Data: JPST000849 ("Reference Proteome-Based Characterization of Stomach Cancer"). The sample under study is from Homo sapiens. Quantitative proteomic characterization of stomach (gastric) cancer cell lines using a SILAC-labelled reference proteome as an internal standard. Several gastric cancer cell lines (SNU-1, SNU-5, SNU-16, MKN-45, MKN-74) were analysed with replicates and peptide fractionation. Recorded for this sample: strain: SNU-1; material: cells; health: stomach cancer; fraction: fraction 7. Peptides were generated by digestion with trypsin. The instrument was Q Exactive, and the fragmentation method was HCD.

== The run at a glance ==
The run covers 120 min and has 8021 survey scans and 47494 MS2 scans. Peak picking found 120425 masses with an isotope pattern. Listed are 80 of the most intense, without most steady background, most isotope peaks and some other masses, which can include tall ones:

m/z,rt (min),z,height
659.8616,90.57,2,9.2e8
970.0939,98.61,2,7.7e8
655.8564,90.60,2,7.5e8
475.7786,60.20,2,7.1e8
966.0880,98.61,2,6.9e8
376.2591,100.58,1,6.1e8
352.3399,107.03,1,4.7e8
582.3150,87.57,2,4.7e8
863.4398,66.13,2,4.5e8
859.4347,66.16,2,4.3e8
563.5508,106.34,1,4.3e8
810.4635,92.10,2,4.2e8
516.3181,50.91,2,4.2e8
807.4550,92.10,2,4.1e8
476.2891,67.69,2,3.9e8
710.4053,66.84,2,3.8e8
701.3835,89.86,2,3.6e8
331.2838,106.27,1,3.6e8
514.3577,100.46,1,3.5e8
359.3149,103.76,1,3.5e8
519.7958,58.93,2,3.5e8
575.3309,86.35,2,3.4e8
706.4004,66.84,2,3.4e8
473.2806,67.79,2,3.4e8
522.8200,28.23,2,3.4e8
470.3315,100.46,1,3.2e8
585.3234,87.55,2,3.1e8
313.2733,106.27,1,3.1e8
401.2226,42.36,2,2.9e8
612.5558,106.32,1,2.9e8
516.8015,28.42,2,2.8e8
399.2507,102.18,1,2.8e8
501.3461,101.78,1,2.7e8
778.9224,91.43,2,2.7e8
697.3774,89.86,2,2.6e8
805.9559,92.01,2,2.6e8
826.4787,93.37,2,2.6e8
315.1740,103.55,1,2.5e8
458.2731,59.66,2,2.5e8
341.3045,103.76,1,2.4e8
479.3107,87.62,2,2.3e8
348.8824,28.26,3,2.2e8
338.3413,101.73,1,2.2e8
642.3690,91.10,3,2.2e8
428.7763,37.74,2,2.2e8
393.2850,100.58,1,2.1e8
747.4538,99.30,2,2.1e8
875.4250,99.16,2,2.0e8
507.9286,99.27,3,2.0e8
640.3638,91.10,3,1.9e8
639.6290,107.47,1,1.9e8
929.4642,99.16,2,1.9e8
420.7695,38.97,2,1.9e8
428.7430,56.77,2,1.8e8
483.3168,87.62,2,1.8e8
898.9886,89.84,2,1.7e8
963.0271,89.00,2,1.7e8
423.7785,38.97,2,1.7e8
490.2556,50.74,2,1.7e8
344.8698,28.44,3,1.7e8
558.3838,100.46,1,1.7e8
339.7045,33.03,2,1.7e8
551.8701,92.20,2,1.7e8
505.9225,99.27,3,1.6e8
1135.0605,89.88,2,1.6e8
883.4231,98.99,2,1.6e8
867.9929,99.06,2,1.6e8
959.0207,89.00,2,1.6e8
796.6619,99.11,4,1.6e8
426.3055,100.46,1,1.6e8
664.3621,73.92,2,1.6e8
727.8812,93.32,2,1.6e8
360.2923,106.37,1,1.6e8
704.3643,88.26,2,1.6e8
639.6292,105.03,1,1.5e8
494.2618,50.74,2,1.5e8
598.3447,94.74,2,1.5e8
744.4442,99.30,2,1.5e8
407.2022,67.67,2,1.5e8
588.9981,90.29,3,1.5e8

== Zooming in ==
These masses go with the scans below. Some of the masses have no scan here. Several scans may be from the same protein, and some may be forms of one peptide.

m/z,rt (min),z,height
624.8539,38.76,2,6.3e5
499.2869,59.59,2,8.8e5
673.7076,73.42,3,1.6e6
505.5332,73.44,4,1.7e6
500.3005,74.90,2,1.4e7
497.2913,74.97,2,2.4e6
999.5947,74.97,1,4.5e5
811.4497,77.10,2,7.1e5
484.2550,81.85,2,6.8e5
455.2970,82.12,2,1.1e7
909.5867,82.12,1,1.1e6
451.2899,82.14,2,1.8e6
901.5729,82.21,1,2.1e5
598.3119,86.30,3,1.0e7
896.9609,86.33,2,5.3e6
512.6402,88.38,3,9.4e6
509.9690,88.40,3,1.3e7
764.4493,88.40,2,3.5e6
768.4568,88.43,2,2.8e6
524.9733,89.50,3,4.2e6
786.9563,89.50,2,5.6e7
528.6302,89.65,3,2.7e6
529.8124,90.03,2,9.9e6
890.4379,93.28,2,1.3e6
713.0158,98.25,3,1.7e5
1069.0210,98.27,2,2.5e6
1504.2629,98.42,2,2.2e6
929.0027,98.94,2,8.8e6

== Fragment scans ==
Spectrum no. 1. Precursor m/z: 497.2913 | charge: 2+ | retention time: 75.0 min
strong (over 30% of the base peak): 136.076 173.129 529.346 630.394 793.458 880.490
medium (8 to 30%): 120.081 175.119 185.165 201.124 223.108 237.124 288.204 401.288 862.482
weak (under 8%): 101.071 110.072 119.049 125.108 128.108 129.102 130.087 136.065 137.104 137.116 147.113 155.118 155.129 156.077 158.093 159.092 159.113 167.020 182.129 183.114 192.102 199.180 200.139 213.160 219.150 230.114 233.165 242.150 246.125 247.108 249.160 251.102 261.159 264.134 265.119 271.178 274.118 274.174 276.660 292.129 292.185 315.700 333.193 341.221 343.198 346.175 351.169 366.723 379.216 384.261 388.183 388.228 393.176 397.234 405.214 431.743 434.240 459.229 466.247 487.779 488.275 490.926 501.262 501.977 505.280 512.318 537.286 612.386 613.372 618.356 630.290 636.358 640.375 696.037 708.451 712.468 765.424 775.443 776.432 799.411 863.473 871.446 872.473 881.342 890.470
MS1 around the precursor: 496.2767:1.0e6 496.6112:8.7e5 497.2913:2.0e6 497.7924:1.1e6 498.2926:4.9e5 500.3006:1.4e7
Candidate sequences:
1) LSYTQLLR	confident
Protein: Plectin (PLEC, Q15149)
Matched peaks:
ion	m/z
imm(Q)	101.071
imm(Y)	136.076
y1-NH3	158.093
a2	173.129
y1	175.119
b2-H2O	183.114
b2	201.124
int(SY-CO)	223.108
int(TQ)	230.114
int(YT-CO)	237.124
int(QL)	242.150
int(YT-H2O)	247.108
int(SY)	251.102
int(YT)	265.119
y2-NH3	271.178
y2	288.204
y5++	315.700
int(TQL)	343.198
b3-H2O	346.175
y3-NH3	384.261
y6-H2O++	388.228
int(YTQ)	393.176
y6++	397.234
y3	401.288
y7-H2O++	431.743
y4-NH3	512.318
y4	529.346
y5-H2O	612.386
y5-NH3	613.372
y5	630.394
y6-H2O	775.443
y6-NH3	776.432
y6	793.458
y7-H2O	862.482
y7	880.490

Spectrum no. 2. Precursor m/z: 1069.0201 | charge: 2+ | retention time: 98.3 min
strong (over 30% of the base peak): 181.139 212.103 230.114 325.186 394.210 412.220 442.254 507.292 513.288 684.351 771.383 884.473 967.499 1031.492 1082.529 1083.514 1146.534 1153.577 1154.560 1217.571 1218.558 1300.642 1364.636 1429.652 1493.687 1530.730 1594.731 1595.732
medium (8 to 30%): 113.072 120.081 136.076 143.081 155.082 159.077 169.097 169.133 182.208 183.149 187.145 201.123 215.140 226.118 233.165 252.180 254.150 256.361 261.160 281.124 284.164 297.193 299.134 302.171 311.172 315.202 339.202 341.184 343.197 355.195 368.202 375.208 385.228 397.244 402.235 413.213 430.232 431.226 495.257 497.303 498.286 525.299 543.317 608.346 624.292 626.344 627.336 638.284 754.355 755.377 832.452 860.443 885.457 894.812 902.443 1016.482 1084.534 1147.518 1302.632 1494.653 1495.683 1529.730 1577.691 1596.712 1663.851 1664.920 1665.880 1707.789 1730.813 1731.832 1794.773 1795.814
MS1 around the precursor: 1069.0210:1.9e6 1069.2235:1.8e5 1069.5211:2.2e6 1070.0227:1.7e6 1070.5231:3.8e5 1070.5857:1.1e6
Candidate sequences:
1) AGTLSITEFADM(ox)LSGNAGGFR(+6)	confident
Protein: Plectin (PLEC, Q15149)
Matched peaks:
ion	m/z
imm(F)	120.081
int(GT)	159.077
y1	181.139
int(TL-CO)	187.145
int(LS)	201.123
b3-H2O	212.103
int(TL)	215.140
b3	230.114
int(TLS-H2O)	284.164
int(TLS)	302.171
a4	315.202
b4-H2O	325.186
b4	343.197
y3-NH3	368.202
y3	385.228
a5	402.235
b5-H2O	412.220
b5	430.232
y4	442.254
y5	513.288
b6-H2O	525.299
b6	543.317
b7-H2O	626.344
y6	627.336
y7	684.351
y8-NH3	754.355
y8	771.383
y9	884.473
y10	1031.492
y11-CH4SO	1082.529
y11	1146.534
y12-CH4SO	1153.577
y12	1217.571
y13-CH4SO	1300.642
y13	1364.636
y14	1493.687
y15-CH4SO	1530.730
y15-NH3	1577.691
y15	1594.731
y15 13C	1595.732
y16	1707.789

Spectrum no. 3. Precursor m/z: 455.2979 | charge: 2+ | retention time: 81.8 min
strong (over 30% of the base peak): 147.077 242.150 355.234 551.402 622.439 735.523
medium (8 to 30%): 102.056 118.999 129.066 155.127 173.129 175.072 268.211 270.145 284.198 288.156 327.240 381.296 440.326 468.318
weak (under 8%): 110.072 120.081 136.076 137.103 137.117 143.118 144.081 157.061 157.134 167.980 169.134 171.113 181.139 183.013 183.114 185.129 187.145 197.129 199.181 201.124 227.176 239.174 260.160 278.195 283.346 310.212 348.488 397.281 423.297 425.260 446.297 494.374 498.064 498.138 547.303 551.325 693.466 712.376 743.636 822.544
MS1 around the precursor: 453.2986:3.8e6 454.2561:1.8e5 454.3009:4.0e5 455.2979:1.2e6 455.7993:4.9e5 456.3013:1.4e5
Candidate sequences:
1) SSIAGLLLK(+8)	confident
Protein: Plectin (PLEC, Q15149)
Matched peaks:
ion	m/z
int(AG)	129.066
y1-H2O	137.117
int(GL-CO)	143.118
a2	147.077
y1	155.127
b2-H2O	157.061
int(IA-CO)	157.134
int(GL)	171.113
int(SI-CO)	173.129
b2	175.072
int(SI-H2O)	183.114
int(IA)	185.129
int(LL-CO)	199.181
int(SI)	201.124
int(LL)	227.176
int(IAG)	242.150
a3	260.160
y2	268.211
b3-H2O	270.145
int(GLL)	284.198
b3	288.156
int(IAGL)	355.234
y3	381.296
int(GLLL)	397.281
y5	551.402
y6	622.439
y7	735.523

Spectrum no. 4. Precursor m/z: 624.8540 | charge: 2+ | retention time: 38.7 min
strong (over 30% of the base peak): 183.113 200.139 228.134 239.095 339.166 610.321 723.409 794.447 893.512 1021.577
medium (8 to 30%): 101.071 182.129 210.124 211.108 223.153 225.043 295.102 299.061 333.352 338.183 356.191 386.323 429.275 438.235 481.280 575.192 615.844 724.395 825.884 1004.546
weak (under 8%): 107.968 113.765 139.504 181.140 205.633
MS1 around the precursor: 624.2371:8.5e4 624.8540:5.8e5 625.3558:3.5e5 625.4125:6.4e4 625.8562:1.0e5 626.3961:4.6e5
Candidate sequences:
1) QVQVALETAQR(+6)	confident
Protein: Plectin (PLEC, Q15149)
Matched peaks:
ion	m/z
a1	101.071
y1	181.140
a2	200.139
b2-H2O	210.124
b2-NH3	211.108
b2	228.134
b3-H2O	338.183
b3-NH3	339.166
b3	356.191
b4-NH3	438.235
y4	481.280
y5	610.321
precursor-H2O++	615.844
y6	723.409
y7	794.447
y8	893.512
y9-NH3	1004.546
y9	1021.577

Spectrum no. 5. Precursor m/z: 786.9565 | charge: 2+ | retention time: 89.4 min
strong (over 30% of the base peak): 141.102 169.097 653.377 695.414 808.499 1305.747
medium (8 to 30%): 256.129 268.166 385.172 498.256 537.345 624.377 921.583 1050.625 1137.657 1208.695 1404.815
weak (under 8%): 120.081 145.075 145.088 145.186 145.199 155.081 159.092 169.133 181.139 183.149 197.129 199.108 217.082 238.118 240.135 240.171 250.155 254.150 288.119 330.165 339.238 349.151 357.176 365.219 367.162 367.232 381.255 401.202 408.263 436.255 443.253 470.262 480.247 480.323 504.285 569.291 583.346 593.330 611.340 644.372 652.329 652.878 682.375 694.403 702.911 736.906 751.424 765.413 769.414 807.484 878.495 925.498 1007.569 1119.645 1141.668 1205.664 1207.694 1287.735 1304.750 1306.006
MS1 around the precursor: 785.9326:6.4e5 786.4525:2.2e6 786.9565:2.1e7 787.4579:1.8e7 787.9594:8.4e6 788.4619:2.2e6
Candidate sequences:
1) APVPASELLASGVLSR(+6)	confident
Protein: Plectin (PLEC, Q15149)
Matched peaks:
ion	m/z
a2	141.102
b2	169.097
int(PV-CO)	169.133
y1	181.139
int(PV)	197.129
int(SE)	217.082
int(PAS-H2O)	238.118
a3	240.171
b3-H2O	250.155
int(PAS)	256.129
b3	268.166
int(ASE)	288.119
int(SEL)	330.165
b4	365.219
y3	381.255
int(PASE)	385.172
int(ASEL)	401.202
a5	408.263
b5	436.255
int(SELL)	443.253
y4	480.323
int(PASEL)	498.256
y5	537.345
int(PASELL)	611.340
y6	624.377
y13-H2O++	644.372
b7	652.329
y13++	653.377
y14-NH3++	694.403
y7	695.414
y14++	702.911
b8	765.413
y8	808.499
b9	878.495
y9	921.583
y10	1050.625
y11-H2O	1119.645
y11	1137.657
y12	1208.695
b14-H2O	1287.735
b14	1305.747
y14	1404.815

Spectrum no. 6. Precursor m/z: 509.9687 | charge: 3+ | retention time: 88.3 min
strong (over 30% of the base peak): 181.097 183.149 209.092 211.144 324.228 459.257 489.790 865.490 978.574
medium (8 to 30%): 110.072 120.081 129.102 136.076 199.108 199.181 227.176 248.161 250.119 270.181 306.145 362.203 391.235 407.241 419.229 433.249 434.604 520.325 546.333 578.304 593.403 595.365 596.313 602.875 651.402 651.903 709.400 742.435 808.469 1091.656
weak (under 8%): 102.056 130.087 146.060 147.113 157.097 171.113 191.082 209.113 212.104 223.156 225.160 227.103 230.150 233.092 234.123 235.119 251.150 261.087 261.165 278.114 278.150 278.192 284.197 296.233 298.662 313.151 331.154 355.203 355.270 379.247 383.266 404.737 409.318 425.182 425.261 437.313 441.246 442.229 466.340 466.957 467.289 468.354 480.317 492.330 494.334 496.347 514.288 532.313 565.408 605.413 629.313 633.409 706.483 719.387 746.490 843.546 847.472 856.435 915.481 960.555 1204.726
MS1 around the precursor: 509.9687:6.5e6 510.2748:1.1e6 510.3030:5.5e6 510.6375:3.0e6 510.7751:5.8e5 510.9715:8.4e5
Candidate sequences:
1) EPPLLLGVLHPNTK	confident
Protein: Adipocyte plasma membrane-associated protein (APMAP, Q9HDC9)
Matched peaks:
ion	m/z
a1	102.056
imm(H)	110.072
y1-H2O	129.102
y1-NH3	130.087
y1	147.113
int(GV)	157.097
int(LG)	171.113
int(PL-CO)	183.149
a2	199.108
int(LL-CO)	199.181
b2-H2O	209.092
int(PL)	211.144
int(PN)	212.104
int(LH-CO)	223.156
b2	227.103
int(LL)	227.176
y2-H2O	230.150
int(HP)	235.119
y2	248.161
int(LH)	251.150
int(LGV)	270.181
int(LLG)	284.197
y5++	298.662
b3-H2O	306.145
int(PNT)	313.151
int(PLL)	324.228
y6++	355.203
y3	362.203
int(LLGV)	383.266
y7++	404.737
int(GVLH)	407.241
b4-H2O	419.229
y8++	433.249
y12+++	434.604
int(PLLL)	437.313
y4-H2O	441.246
y4-NH3	442.229
y4	459.257
y13+++	466.957
y13+++ 13C	467.289
y9++	489.790
int(PLLLG)	494.334
b5-H2O	532.313
y10++	546.333
y5-H2O	578.304
int(PLLLGV)	593.403
y5	596.313
y11++	602.875
y12++	651.402
y12++ 13C	651.903
y6	709.400
y7	808.469
y8-H2O	847.472
y8	865.490
y9-H2O	960.555
y9	978.574
y10	1091.656

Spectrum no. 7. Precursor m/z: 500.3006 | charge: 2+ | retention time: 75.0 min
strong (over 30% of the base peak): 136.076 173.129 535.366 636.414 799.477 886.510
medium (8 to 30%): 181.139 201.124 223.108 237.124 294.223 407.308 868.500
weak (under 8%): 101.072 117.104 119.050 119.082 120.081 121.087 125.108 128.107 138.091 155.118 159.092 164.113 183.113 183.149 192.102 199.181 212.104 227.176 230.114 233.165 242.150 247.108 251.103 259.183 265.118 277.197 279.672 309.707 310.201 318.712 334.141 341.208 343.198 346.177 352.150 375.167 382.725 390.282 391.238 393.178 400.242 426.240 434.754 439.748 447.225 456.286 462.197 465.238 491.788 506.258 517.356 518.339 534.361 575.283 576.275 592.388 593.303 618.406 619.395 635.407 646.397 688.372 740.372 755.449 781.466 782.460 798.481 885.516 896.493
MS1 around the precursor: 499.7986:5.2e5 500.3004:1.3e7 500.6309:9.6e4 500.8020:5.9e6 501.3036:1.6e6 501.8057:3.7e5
Relative to scan 1, this peptide measures about 6.02 Da heavier. Shared peaks include scan 1's b2. Shifted by that mass: that scan's y1 to 181.139, y2 to 294.223, y3 to 407.308, y4 to 535.366, y5 to 636.414.
Candidate sequences:
1) LSYTQLLR(+6)	confident
Protein: Plectin (PLEC, Q15149)
Matched peaks:
ion	m/z
imm(Q)	101.072
imm(Y)	136.076
y1-NH3	164.113
a2	173.129
y1	181.139
b2-H2O	183.113
int(LL-CO)	199.181
b2	201.124
int(TQ-H2O)	212.104
int(SY-CO)	223.108
int(LL)	227.176
int(TQ)	230.114
int(YT-CO)	237.124
int(QL)	242.150
int(YT-H2O)	247.108
int(SY)	251.103
int(YT)	265.118
y2-NH3	277.197
y2	294.223
y5-H2O++	309.707
y5-NH3++	310.201
y5++	318.712
int(SYT-H2O)	334.141
int(TQL)	343.198
b3-H2O	346.177
int(SYT)	352.150
int(YTQ-H2O)	375.167
y3-NH3	390.282
y6-H2O++	391.238
int(YTQ)	393.178
y6++	400.242
y3	407.308
y7-H2O++	434.754
b4-H2O	447.225
b4	465.238
precursor-NH3++	491.788
int(YTQL)	506.258
y4-H2O	517.356
y4-NH3	518.339
y4	535.366
b5-H2O	575.283
y5-H2O	618.406
y5	636.414
b6-H2O	688.372
y6-H2O	781.466
y6	799.477
y7-H2O	868.500
y7	886.510

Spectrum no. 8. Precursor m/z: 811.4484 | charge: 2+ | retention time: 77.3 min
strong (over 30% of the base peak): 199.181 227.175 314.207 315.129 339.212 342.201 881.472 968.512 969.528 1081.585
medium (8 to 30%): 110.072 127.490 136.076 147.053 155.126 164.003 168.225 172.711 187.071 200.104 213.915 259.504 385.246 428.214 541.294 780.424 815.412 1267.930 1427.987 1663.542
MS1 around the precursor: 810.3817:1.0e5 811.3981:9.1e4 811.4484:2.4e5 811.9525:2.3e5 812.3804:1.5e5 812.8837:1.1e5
Candidate sequences:
1) LLDAQLSTGGIVDPSK(+8)	confident
Protein: Plectin (PLEC, Q15149)
Matched peaks:
ion	m/z
y1	155.126
int(DA)	187.071
a2	199.181
b2	227.175
a3	314.207
int(DAQ)	315.129
y3	339.212
b3	342.201
int(LDAQ)	428.214
b5	541.294
y8	780.424
y9	881.472
y10	968.512
y11	1081.585

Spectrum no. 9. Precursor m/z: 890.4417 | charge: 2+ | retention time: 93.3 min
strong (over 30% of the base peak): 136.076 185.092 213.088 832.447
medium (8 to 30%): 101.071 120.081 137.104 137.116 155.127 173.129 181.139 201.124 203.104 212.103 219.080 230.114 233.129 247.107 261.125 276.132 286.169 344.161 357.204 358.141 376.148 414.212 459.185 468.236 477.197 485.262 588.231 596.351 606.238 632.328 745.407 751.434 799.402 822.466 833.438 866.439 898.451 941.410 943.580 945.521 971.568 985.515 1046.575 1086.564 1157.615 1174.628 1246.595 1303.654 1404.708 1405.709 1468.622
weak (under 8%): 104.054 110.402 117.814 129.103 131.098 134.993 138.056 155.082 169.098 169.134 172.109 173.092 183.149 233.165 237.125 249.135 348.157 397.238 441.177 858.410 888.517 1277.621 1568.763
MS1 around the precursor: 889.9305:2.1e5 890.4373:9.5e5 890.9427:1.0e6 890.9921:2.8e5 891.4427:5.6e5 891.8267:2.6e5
Candidate sequences:
1) DPYTEQTISLFQAMK(+8)	confident
Protein: Plectin (PLEC, Q15149)
Matched peaks:
ion	m/z
imm(Q)	101.071
imm(M)	104.054
imm(F)	120.081
imm(Y)	136.076
y1-H2O	137.116
y1	155.127
int(IS-CO)	173.129
a2	185.092
int(IS)	201.124
int(QT-H2O)	212.103
b2	213.088
int(QT)	230.114
int(PY-CO)	233.129
int(PY)	261.125
int(FQ)	276.132
y2	286.169
a3	348.157
y3	357.204
b3-H2O	358.141
b3	376.148
b4-H2O	459.185
y4-NH3	468.236
b4	477.197
y4	485.262
b5-H2O	588.231
b5	606.238
y5	632.328
y6	745.407
y7	832.447
y8	945.521
y9	1046.575
y10-NH3	1157.615
y10	1174.628
b11-H2O	1277.621
y12	1404.708
y12 13C	1405.709

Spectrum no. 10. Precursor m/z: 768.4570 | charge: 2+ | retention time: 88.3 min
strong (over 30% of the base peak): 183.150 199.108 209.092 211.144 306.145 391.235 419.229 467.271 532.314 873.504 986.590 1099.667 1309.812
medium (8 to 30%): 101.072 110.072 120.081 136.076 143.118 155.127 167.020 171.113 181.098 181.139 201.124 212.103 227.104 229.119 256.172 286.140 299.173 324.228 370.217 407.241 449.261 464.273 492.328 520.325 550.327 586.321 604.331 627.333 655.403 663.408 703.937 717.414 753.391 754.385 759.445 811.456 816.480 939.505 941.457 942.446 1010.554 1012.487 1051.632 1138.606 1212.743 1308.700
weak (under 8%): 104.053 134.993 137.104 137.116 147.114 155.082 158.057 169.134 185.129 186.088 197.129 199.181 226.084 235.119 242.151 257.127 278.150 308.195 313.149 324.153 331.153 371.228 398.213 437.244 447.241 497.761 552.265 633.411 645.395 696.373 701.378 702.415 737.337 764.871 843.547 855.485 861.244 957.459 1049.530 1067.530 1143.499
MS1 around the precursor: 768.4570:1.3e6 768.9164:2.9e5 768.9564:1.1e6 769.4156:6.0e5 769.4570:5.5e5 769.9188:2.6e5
Against scan 6, the neutral mass is about 8.02 Da heavier. Shared peaks include that scan's b2. Moved by the same mass: that scan's y1 to 155.127, y2 to 256.172, y3 to 370.217, y4 to 467.271, y5 to 604.331.
Candidate sequences:
1) EPPLLLGVLHPNTK(+8)	confident
Protein: Adipocyte plasma membrane-associated protein (APMAP, Q9HDC9)
Matched peaks:
ion	m/z
imm(H)	110.072
y1-H2O	137.116
int(LG-CO)	143.118
y1	155.127
int(LG)	171.113
int(PL-CO)	183.150
a2	199.108
b2-H2O	209.092
int(PL)	211.144
int(PN)	212.103
b2	227.104
int(HP)	235.119
y2	256.172
b3-H2O	306.145
int(PPL)	308.195
int(PNT)	313.149
b3	324.153
int(PLL)	324.228
y3	370.217
int(GVLH)	407.241
b4-H2O	419.229
b4	437.244
y4-H2O	449.261
y4	467.271
b5-H2O	532.314
b5	550.327
y5-H2O	586.321
y5	604.331
b6-H2O	645.395
y12++	655.403
b6	663.408
b7-H2O	702.415
y13++	703.937
y6	717.414
precursor-H2O++	759.445
y7	816.480
y8-H2O	855.485
y8	873.504
y9	986.590
b10-H2O	1051.632
y10	1099.667
y11	1212.743
y12	1309.812

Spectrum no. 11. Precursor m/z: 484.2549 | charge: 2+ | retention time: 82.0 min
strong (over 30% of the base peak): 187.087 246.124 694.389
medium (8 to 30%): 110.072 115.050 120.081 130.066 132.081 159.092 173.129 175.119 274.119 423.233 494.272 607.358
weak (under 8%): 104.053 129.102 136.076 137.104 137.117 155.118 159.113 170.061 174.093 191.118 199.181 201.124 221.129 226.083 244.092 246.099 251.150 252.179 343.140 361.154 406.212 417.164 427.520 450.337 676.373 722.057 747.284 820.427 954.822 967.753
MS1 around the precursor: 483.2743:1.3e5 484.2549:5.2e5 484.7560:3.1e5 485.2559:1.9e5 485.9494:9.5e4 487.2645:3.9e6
Candidate sequences:
1) SWSLATFR	confident
Protein: Plectin (PLEC, Q15149)
Matched peaks:
ion	m/z
imm(F)	120.081
imm(W)	159.092
int(SL-CO)	173.129
y1	175.119
int(SL)	201.124
a2	246.124
b2	274.119
b3-H2O	343.140
b3	361.154
y3-NH3	406.212
y3	423.233
y4	494.272
y5	607.358
y6-H2O	676.373
y6	694.389

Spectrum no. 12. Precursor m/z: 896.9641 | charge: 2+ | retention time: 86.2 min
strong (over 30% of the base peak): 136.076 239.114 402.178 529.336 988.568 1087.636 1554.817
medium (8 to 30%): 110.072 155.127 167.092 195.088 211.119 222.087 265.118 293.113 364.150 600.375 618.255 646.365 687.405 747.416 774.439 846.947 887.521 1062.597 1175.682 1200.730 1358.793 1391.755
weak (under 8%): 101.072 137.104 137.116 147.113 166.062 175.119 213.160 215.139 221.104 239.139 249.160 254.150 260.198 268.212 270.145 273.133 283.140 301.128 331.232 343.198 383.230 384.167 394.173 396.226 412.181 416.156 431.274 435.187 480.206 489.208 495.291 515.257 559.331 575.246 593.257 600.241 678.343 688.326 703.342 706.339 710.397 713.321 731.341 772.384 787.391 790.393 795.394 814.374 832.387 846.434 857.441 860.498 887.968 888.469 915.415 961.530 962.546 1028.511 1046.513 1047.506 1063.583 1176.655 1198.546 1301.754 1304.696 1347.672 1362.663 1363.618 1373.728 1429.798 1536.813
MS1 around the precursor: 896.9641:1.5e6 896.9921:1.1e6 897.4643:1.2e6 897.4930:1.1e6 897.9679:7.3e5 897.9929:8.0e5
Candidate sequences:
1) THYSELTTLTSQYIK(+8)	confident
Protein: Plectin (PLEC, Q15149)
Matched peaks:
ion	m/z
imm(Q)	101.072
imm(H)	110.072
imm(Y)	136.076
y1-H2O	137.116
y1	155.127
a2	211.119
int(LT)	215.139
b2-H2O	221.104
b2	239.114
y2	268.212
int(HY-CO)	273.133
int(HY)	301.128
b3-H2O	384.167
b3	402.178
y3	431.274
int(TSQY)	480.206
b4	489.208
y4	559.331
b5-H2O	600.241
b5	618.255
y5	646.365
a6	703.342
b6-H2O	713.321
b6	731.341
y6	747.416
b7-H2O	814.374
b7	832.387
y14++	846.434
y7	860.498
precursor-H2O++	887.968
precursor-H2O++ 13C	888.469
b8-H2O	915.415
y8	961.530
b9-H2O	1028.511
b9	1046.513
y9	1062.597
y10	1175.682
b12	1362.663
y12-H2O	1373.728
y12	1391.755
y13-H2O	1536.813
y13	1554.817

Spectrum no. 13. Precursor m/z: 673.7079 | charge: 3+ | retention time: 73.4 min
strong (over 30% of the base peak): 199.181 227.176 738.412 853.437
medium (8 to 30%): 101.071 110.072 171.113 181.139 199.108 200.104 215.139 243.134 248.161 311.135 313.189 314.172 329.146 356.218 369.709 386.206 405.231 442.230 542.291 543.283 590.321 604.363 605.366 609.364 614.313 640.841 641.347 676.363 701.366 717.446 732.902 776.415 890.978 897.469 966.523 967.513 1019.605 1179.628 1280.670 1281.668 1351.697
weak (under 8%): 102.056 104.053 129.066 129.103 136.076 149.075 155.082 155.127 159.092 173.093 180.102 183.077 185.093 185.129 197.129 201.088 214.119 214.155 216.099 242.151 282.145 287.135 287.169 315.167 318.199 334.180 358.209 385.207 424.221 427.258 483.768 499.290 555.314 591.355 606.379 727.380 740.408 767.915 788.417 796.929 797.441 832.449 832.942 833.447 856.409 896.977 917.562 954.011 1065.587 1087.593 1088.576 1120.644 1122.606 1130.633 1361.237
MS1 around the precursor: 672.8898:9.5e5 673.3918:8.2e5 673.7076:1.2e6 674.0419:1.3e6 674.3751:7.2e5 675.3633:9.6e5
Candidate sequences:
1) LLEAQIATGGVIDPVHSHR(+6)	confident
Protein: Plectin (PLEC, Q15149) (or a close relative)
Matched peaks:
ion	m/z
imm(Q)	101.071
imm(E)	102.056
imm(H)	110.072
int(AT-H2O)	155.082
int(AT)	173.093
y1	181.139
int(EA-H2O)	183.077
int(IA)	185.129
int(PV)	197.129
a2	199.181
int(AQ)	200.104
int(EA)	201.088
int(GGV)	214.119
int(QI-CO)	214.155
int(LE-CO)	215.139
int(TGG)	216.099
b2	227.176
int(QI)	242.151
int(LE)	243.134
int(ATGG)	287.135
int(EAQ-H2O)	311.135
int(AQI)	313.189
int(LEA)	314.172
int(TGGV)	315.167
y2	318.199
int(EAQ)	329.146
b3	356.218
y6++	369.709
int(GVID)	385.207
y3	405.231
b4	427.258
int(LEAQ)	442.230
y8++	483.768
y4	542.291
b5	555.314
y11++	590.321
y12++	640.841
y5	641.347
y13++	676.363
y14++	732.902
y6	738.412
y15-NH3++	788.417
y15++	796.929
y16++	832.449
y7	853.437
y17++	896.977
y8	966.523
y9	1065.587
y10	1122.606
y11	1179.628
y12	1280.670
y12 13C	1281.668
y13	1351.697

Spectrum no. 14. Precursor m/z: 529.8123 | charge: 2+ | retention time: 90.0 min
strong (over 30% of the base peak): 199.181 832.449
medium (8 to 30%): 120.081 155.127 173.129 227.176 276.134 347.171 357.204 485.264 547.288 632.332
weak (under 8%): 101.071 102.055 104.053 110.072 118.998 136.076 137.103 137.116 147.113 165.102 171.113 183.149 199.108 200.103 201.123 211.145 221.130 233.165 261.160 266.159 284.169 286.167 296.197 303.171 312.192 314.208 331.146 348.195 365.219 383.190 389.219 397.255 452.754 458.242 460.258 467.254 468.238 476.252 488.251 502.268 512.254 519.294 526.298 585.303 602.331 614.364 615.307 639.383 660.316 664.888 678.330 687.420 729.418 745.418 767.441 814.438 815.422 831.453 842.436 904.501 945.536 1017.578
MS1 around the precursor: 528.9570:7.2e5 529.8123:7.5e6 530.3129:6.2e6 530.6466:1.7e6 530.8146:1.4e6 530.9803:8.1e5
Candidate sequences:
1) LISLFQAMK(+8)	confident
Protein: Plectin (PLEC, Q15149)
Matched peaks:
ion	m/z
imm(Q)	101.071
imm(M)	104.053
imm(F)	120.081
y1-H2O	137.116
y1	155.127
int(IS-CO)	173.129
a2	199.181
int(QA)	200.103
int(IS)	201.123
b2	227.176
int(LF-CO)	233.165
int(LF)	261.160
int(FQ)	276.134
y2	286.167
b3-H2O	296.197
b3	314.208
int(QAM)	331.146
int(FQA)	347.171
int(SLF)	348.195
y3	357.204
int(LFQ)	389.219
int(LFQA)	460.258
y4-H2O	467.254
y4-NH3	468.238
int(SLFQ)	476.252
y4	485.264
y5-NH3	615.307
y5	632.332
y6	745.418
y7-H2O	814.438
y7-NH3	815.422
y7	832.449
b8	904.501
y8	945.536

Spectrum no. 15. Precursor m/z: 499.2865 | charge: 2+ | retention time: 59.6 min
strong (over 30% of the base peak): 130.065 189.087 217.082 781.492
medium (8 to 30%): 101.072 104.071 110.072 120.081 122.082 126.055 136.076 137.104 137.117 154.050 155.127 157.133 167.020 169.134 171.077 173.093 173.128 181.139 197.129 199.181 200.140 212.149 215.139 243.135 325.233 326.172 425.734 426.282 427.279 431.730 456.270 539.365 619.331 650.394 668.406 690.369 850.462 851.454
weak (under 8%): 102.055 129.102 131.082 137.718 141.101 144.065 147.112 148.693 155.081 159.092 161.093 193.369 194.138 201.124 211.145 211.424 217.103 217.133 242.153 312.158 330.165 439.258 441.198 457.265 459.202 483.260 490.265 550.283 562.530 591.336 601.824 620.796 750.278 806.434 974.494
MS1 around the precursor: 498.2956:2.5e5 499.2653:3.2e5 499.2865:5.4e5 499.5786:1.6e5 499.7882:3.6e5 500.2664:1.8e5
Candidate sequences:
1) SELELTLGK(+8)	confident
Protein: Plectin (PLEC, Q15149)
Matched peaks:
ion	m/z
imm(E)	102.055
y1-H2O	137.117
y1	155.127
a2	189.087
y2-H2O	194.138
y2	212.149
b2	217.082
b3-H2O	312.158
y3	325.233
b3	330.165
y4	426.282
b4-H2O	441.198
int(LELT)	457.265
y5	539.365
y6-H2O	650.394
y6	668.406
y7	781.492

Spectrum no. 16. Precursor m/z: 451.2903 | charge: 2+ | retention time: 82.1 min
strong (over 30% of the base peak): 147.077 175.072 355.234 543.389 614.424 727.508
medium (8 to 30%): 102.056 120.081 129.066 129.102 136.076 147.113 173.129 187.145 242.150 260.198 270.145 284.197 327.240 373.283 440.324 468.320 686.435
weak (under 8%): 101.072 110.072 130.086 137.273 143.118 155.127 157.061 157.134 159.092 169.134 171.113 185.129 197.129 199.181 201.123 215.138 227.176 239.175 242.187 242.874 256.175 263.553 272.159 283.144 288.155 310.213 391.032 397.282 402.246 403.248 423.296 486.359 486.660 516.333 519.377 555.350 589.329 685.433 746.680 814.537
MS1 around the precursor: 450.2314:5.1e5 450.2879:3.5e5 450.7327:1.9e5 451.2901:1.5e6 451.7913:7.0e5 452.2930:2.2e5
Against scan 3, this peptide measures about 8.02 Da lighter. Shared peaks include scan 3's b2 and b3. Moved by the same mass: that scan's y1 to 147.113, y2 to 260.198, y3 to 373.283, y5 to 543.389, y6 to 614.424.
Candidate sequences:
1) SSIAGLLLK	confident
Protein: Plectin (PLEC, Q15149)
Matched peaks:
ion	m/z
int(AG-CO)	101.072
int(AG)	129.066
y1-H2O	129.102
y1-NH3	130.086
int(GL-CO)	143.118
a2	147.077
y1	147.113
b2-H2O	157.061
int(IA-CO)	157.134
int(GL)	171.113
int(SI-CO)	173.129
b2	175.072
int(IA)	185.129
int(LL-CO)	199.181
int(SI)	201.123
int(LL)	227.176
int(IAG)	242.150
y2-H2O	242.187
y2	260.198
b3-H2O	270.145
int(GLL)	284.197
b3	288.155
int(IAGL)	355.234
y3	373.283
int(GLLL)	397.282
y5	543.389
y6	614.424
y7	727.508
y8	814.537
Further peaks fit a co-eluting peptide: TLGILGLGR, 2+, precursor 450.29. Ions: b2 215.138, b3 272.159, y4 402.246, b6 555.350, y7 685.433

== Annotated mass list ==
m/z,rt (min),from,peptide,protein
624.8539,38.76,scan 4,QVQVALETAQR(+6),PLEC
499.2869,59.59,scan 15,SELELTLGK(+8),PLEC
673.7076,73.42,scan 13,LLEAQIATGGVIDPVHSHR(+6),PLEC (or a close relative)
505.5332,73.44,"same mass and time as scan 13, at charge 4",LLEAQIATGGVIDPVHSHR(+6),PLEC (or a close relative)
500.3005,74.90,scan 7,LSYTQLLR(+6),PLEC
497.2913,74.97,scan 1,LSYTQLLR,PLEC
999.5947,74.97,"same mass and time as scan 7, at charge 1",LSYTQLLR(+6),PLEC
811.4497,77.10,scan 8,LLDAQLSTGGIVDPSK(+8),PLEC
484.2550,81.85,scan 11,SWSLATFR,PLEC
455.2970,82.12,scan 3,SSIAGLLLK(+8),PLEC
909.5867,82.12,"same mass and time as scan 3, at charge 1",SSIAGLLLK(+8),PLEC
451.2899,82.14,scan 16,SSIAGLLLK,PLEC
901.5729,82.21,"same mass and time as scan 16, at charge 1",SSIAGLLLK,PLEC
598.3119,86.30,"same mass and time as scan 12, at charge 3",THYSELTTLTSQYIK(+8),PLEC
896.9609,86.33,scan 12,THYSELTTLTSQYIK(+8),PLEC
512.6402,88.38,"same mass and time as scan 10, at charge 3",EPPLLLGVLHPNTK(+8),APMAP
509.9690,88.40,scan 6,EPPLLLGVLHPNTK,APMAP
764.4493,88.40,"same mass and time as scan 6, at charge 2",EPPLLLGVLHPNTK,APMAP
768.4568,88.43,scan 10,EPPLLLGVLHPNTK(+8),APMAP
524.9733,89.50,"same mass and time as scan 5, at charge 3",APVPASELLASGVLSR(+6),PLEC
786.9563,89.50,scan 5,APVPASELLASGVLSR(+6),PLEC
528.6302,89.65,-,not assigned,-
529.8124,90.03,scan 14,LISLFQAMK(+8),PLEC
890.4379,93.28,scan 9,DPYTEQTISLFQAMK(+8),PLEC
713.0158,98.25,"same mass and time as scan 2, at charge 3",AGTLSITEFADM(ox)LSGNAGGFR(+6),PLEC
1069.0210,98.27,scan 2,AGTLSITEFADM(ox)LSGNAGGFR(+6),PLEC
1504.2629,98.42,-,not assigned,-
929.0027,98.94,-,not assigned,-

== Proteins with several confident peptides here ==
- Scans 1, 2, 3, 4, 5, 7, 8, 9, 11, 12, 13, 14, 15 and 16: 12 peptides of Plectin (PLEC, Q15149). These scans cover residues 1045-1052, 1202-1210, 1458-1472, 1699-1709, 2833-2841, 2942-2960, 3270-3285, 3447-3462, 3910-3924, 3992-3999, 4159-4167 and 4361-4381 of its 4684 residues. 1 of the peptides could also come from a close relative.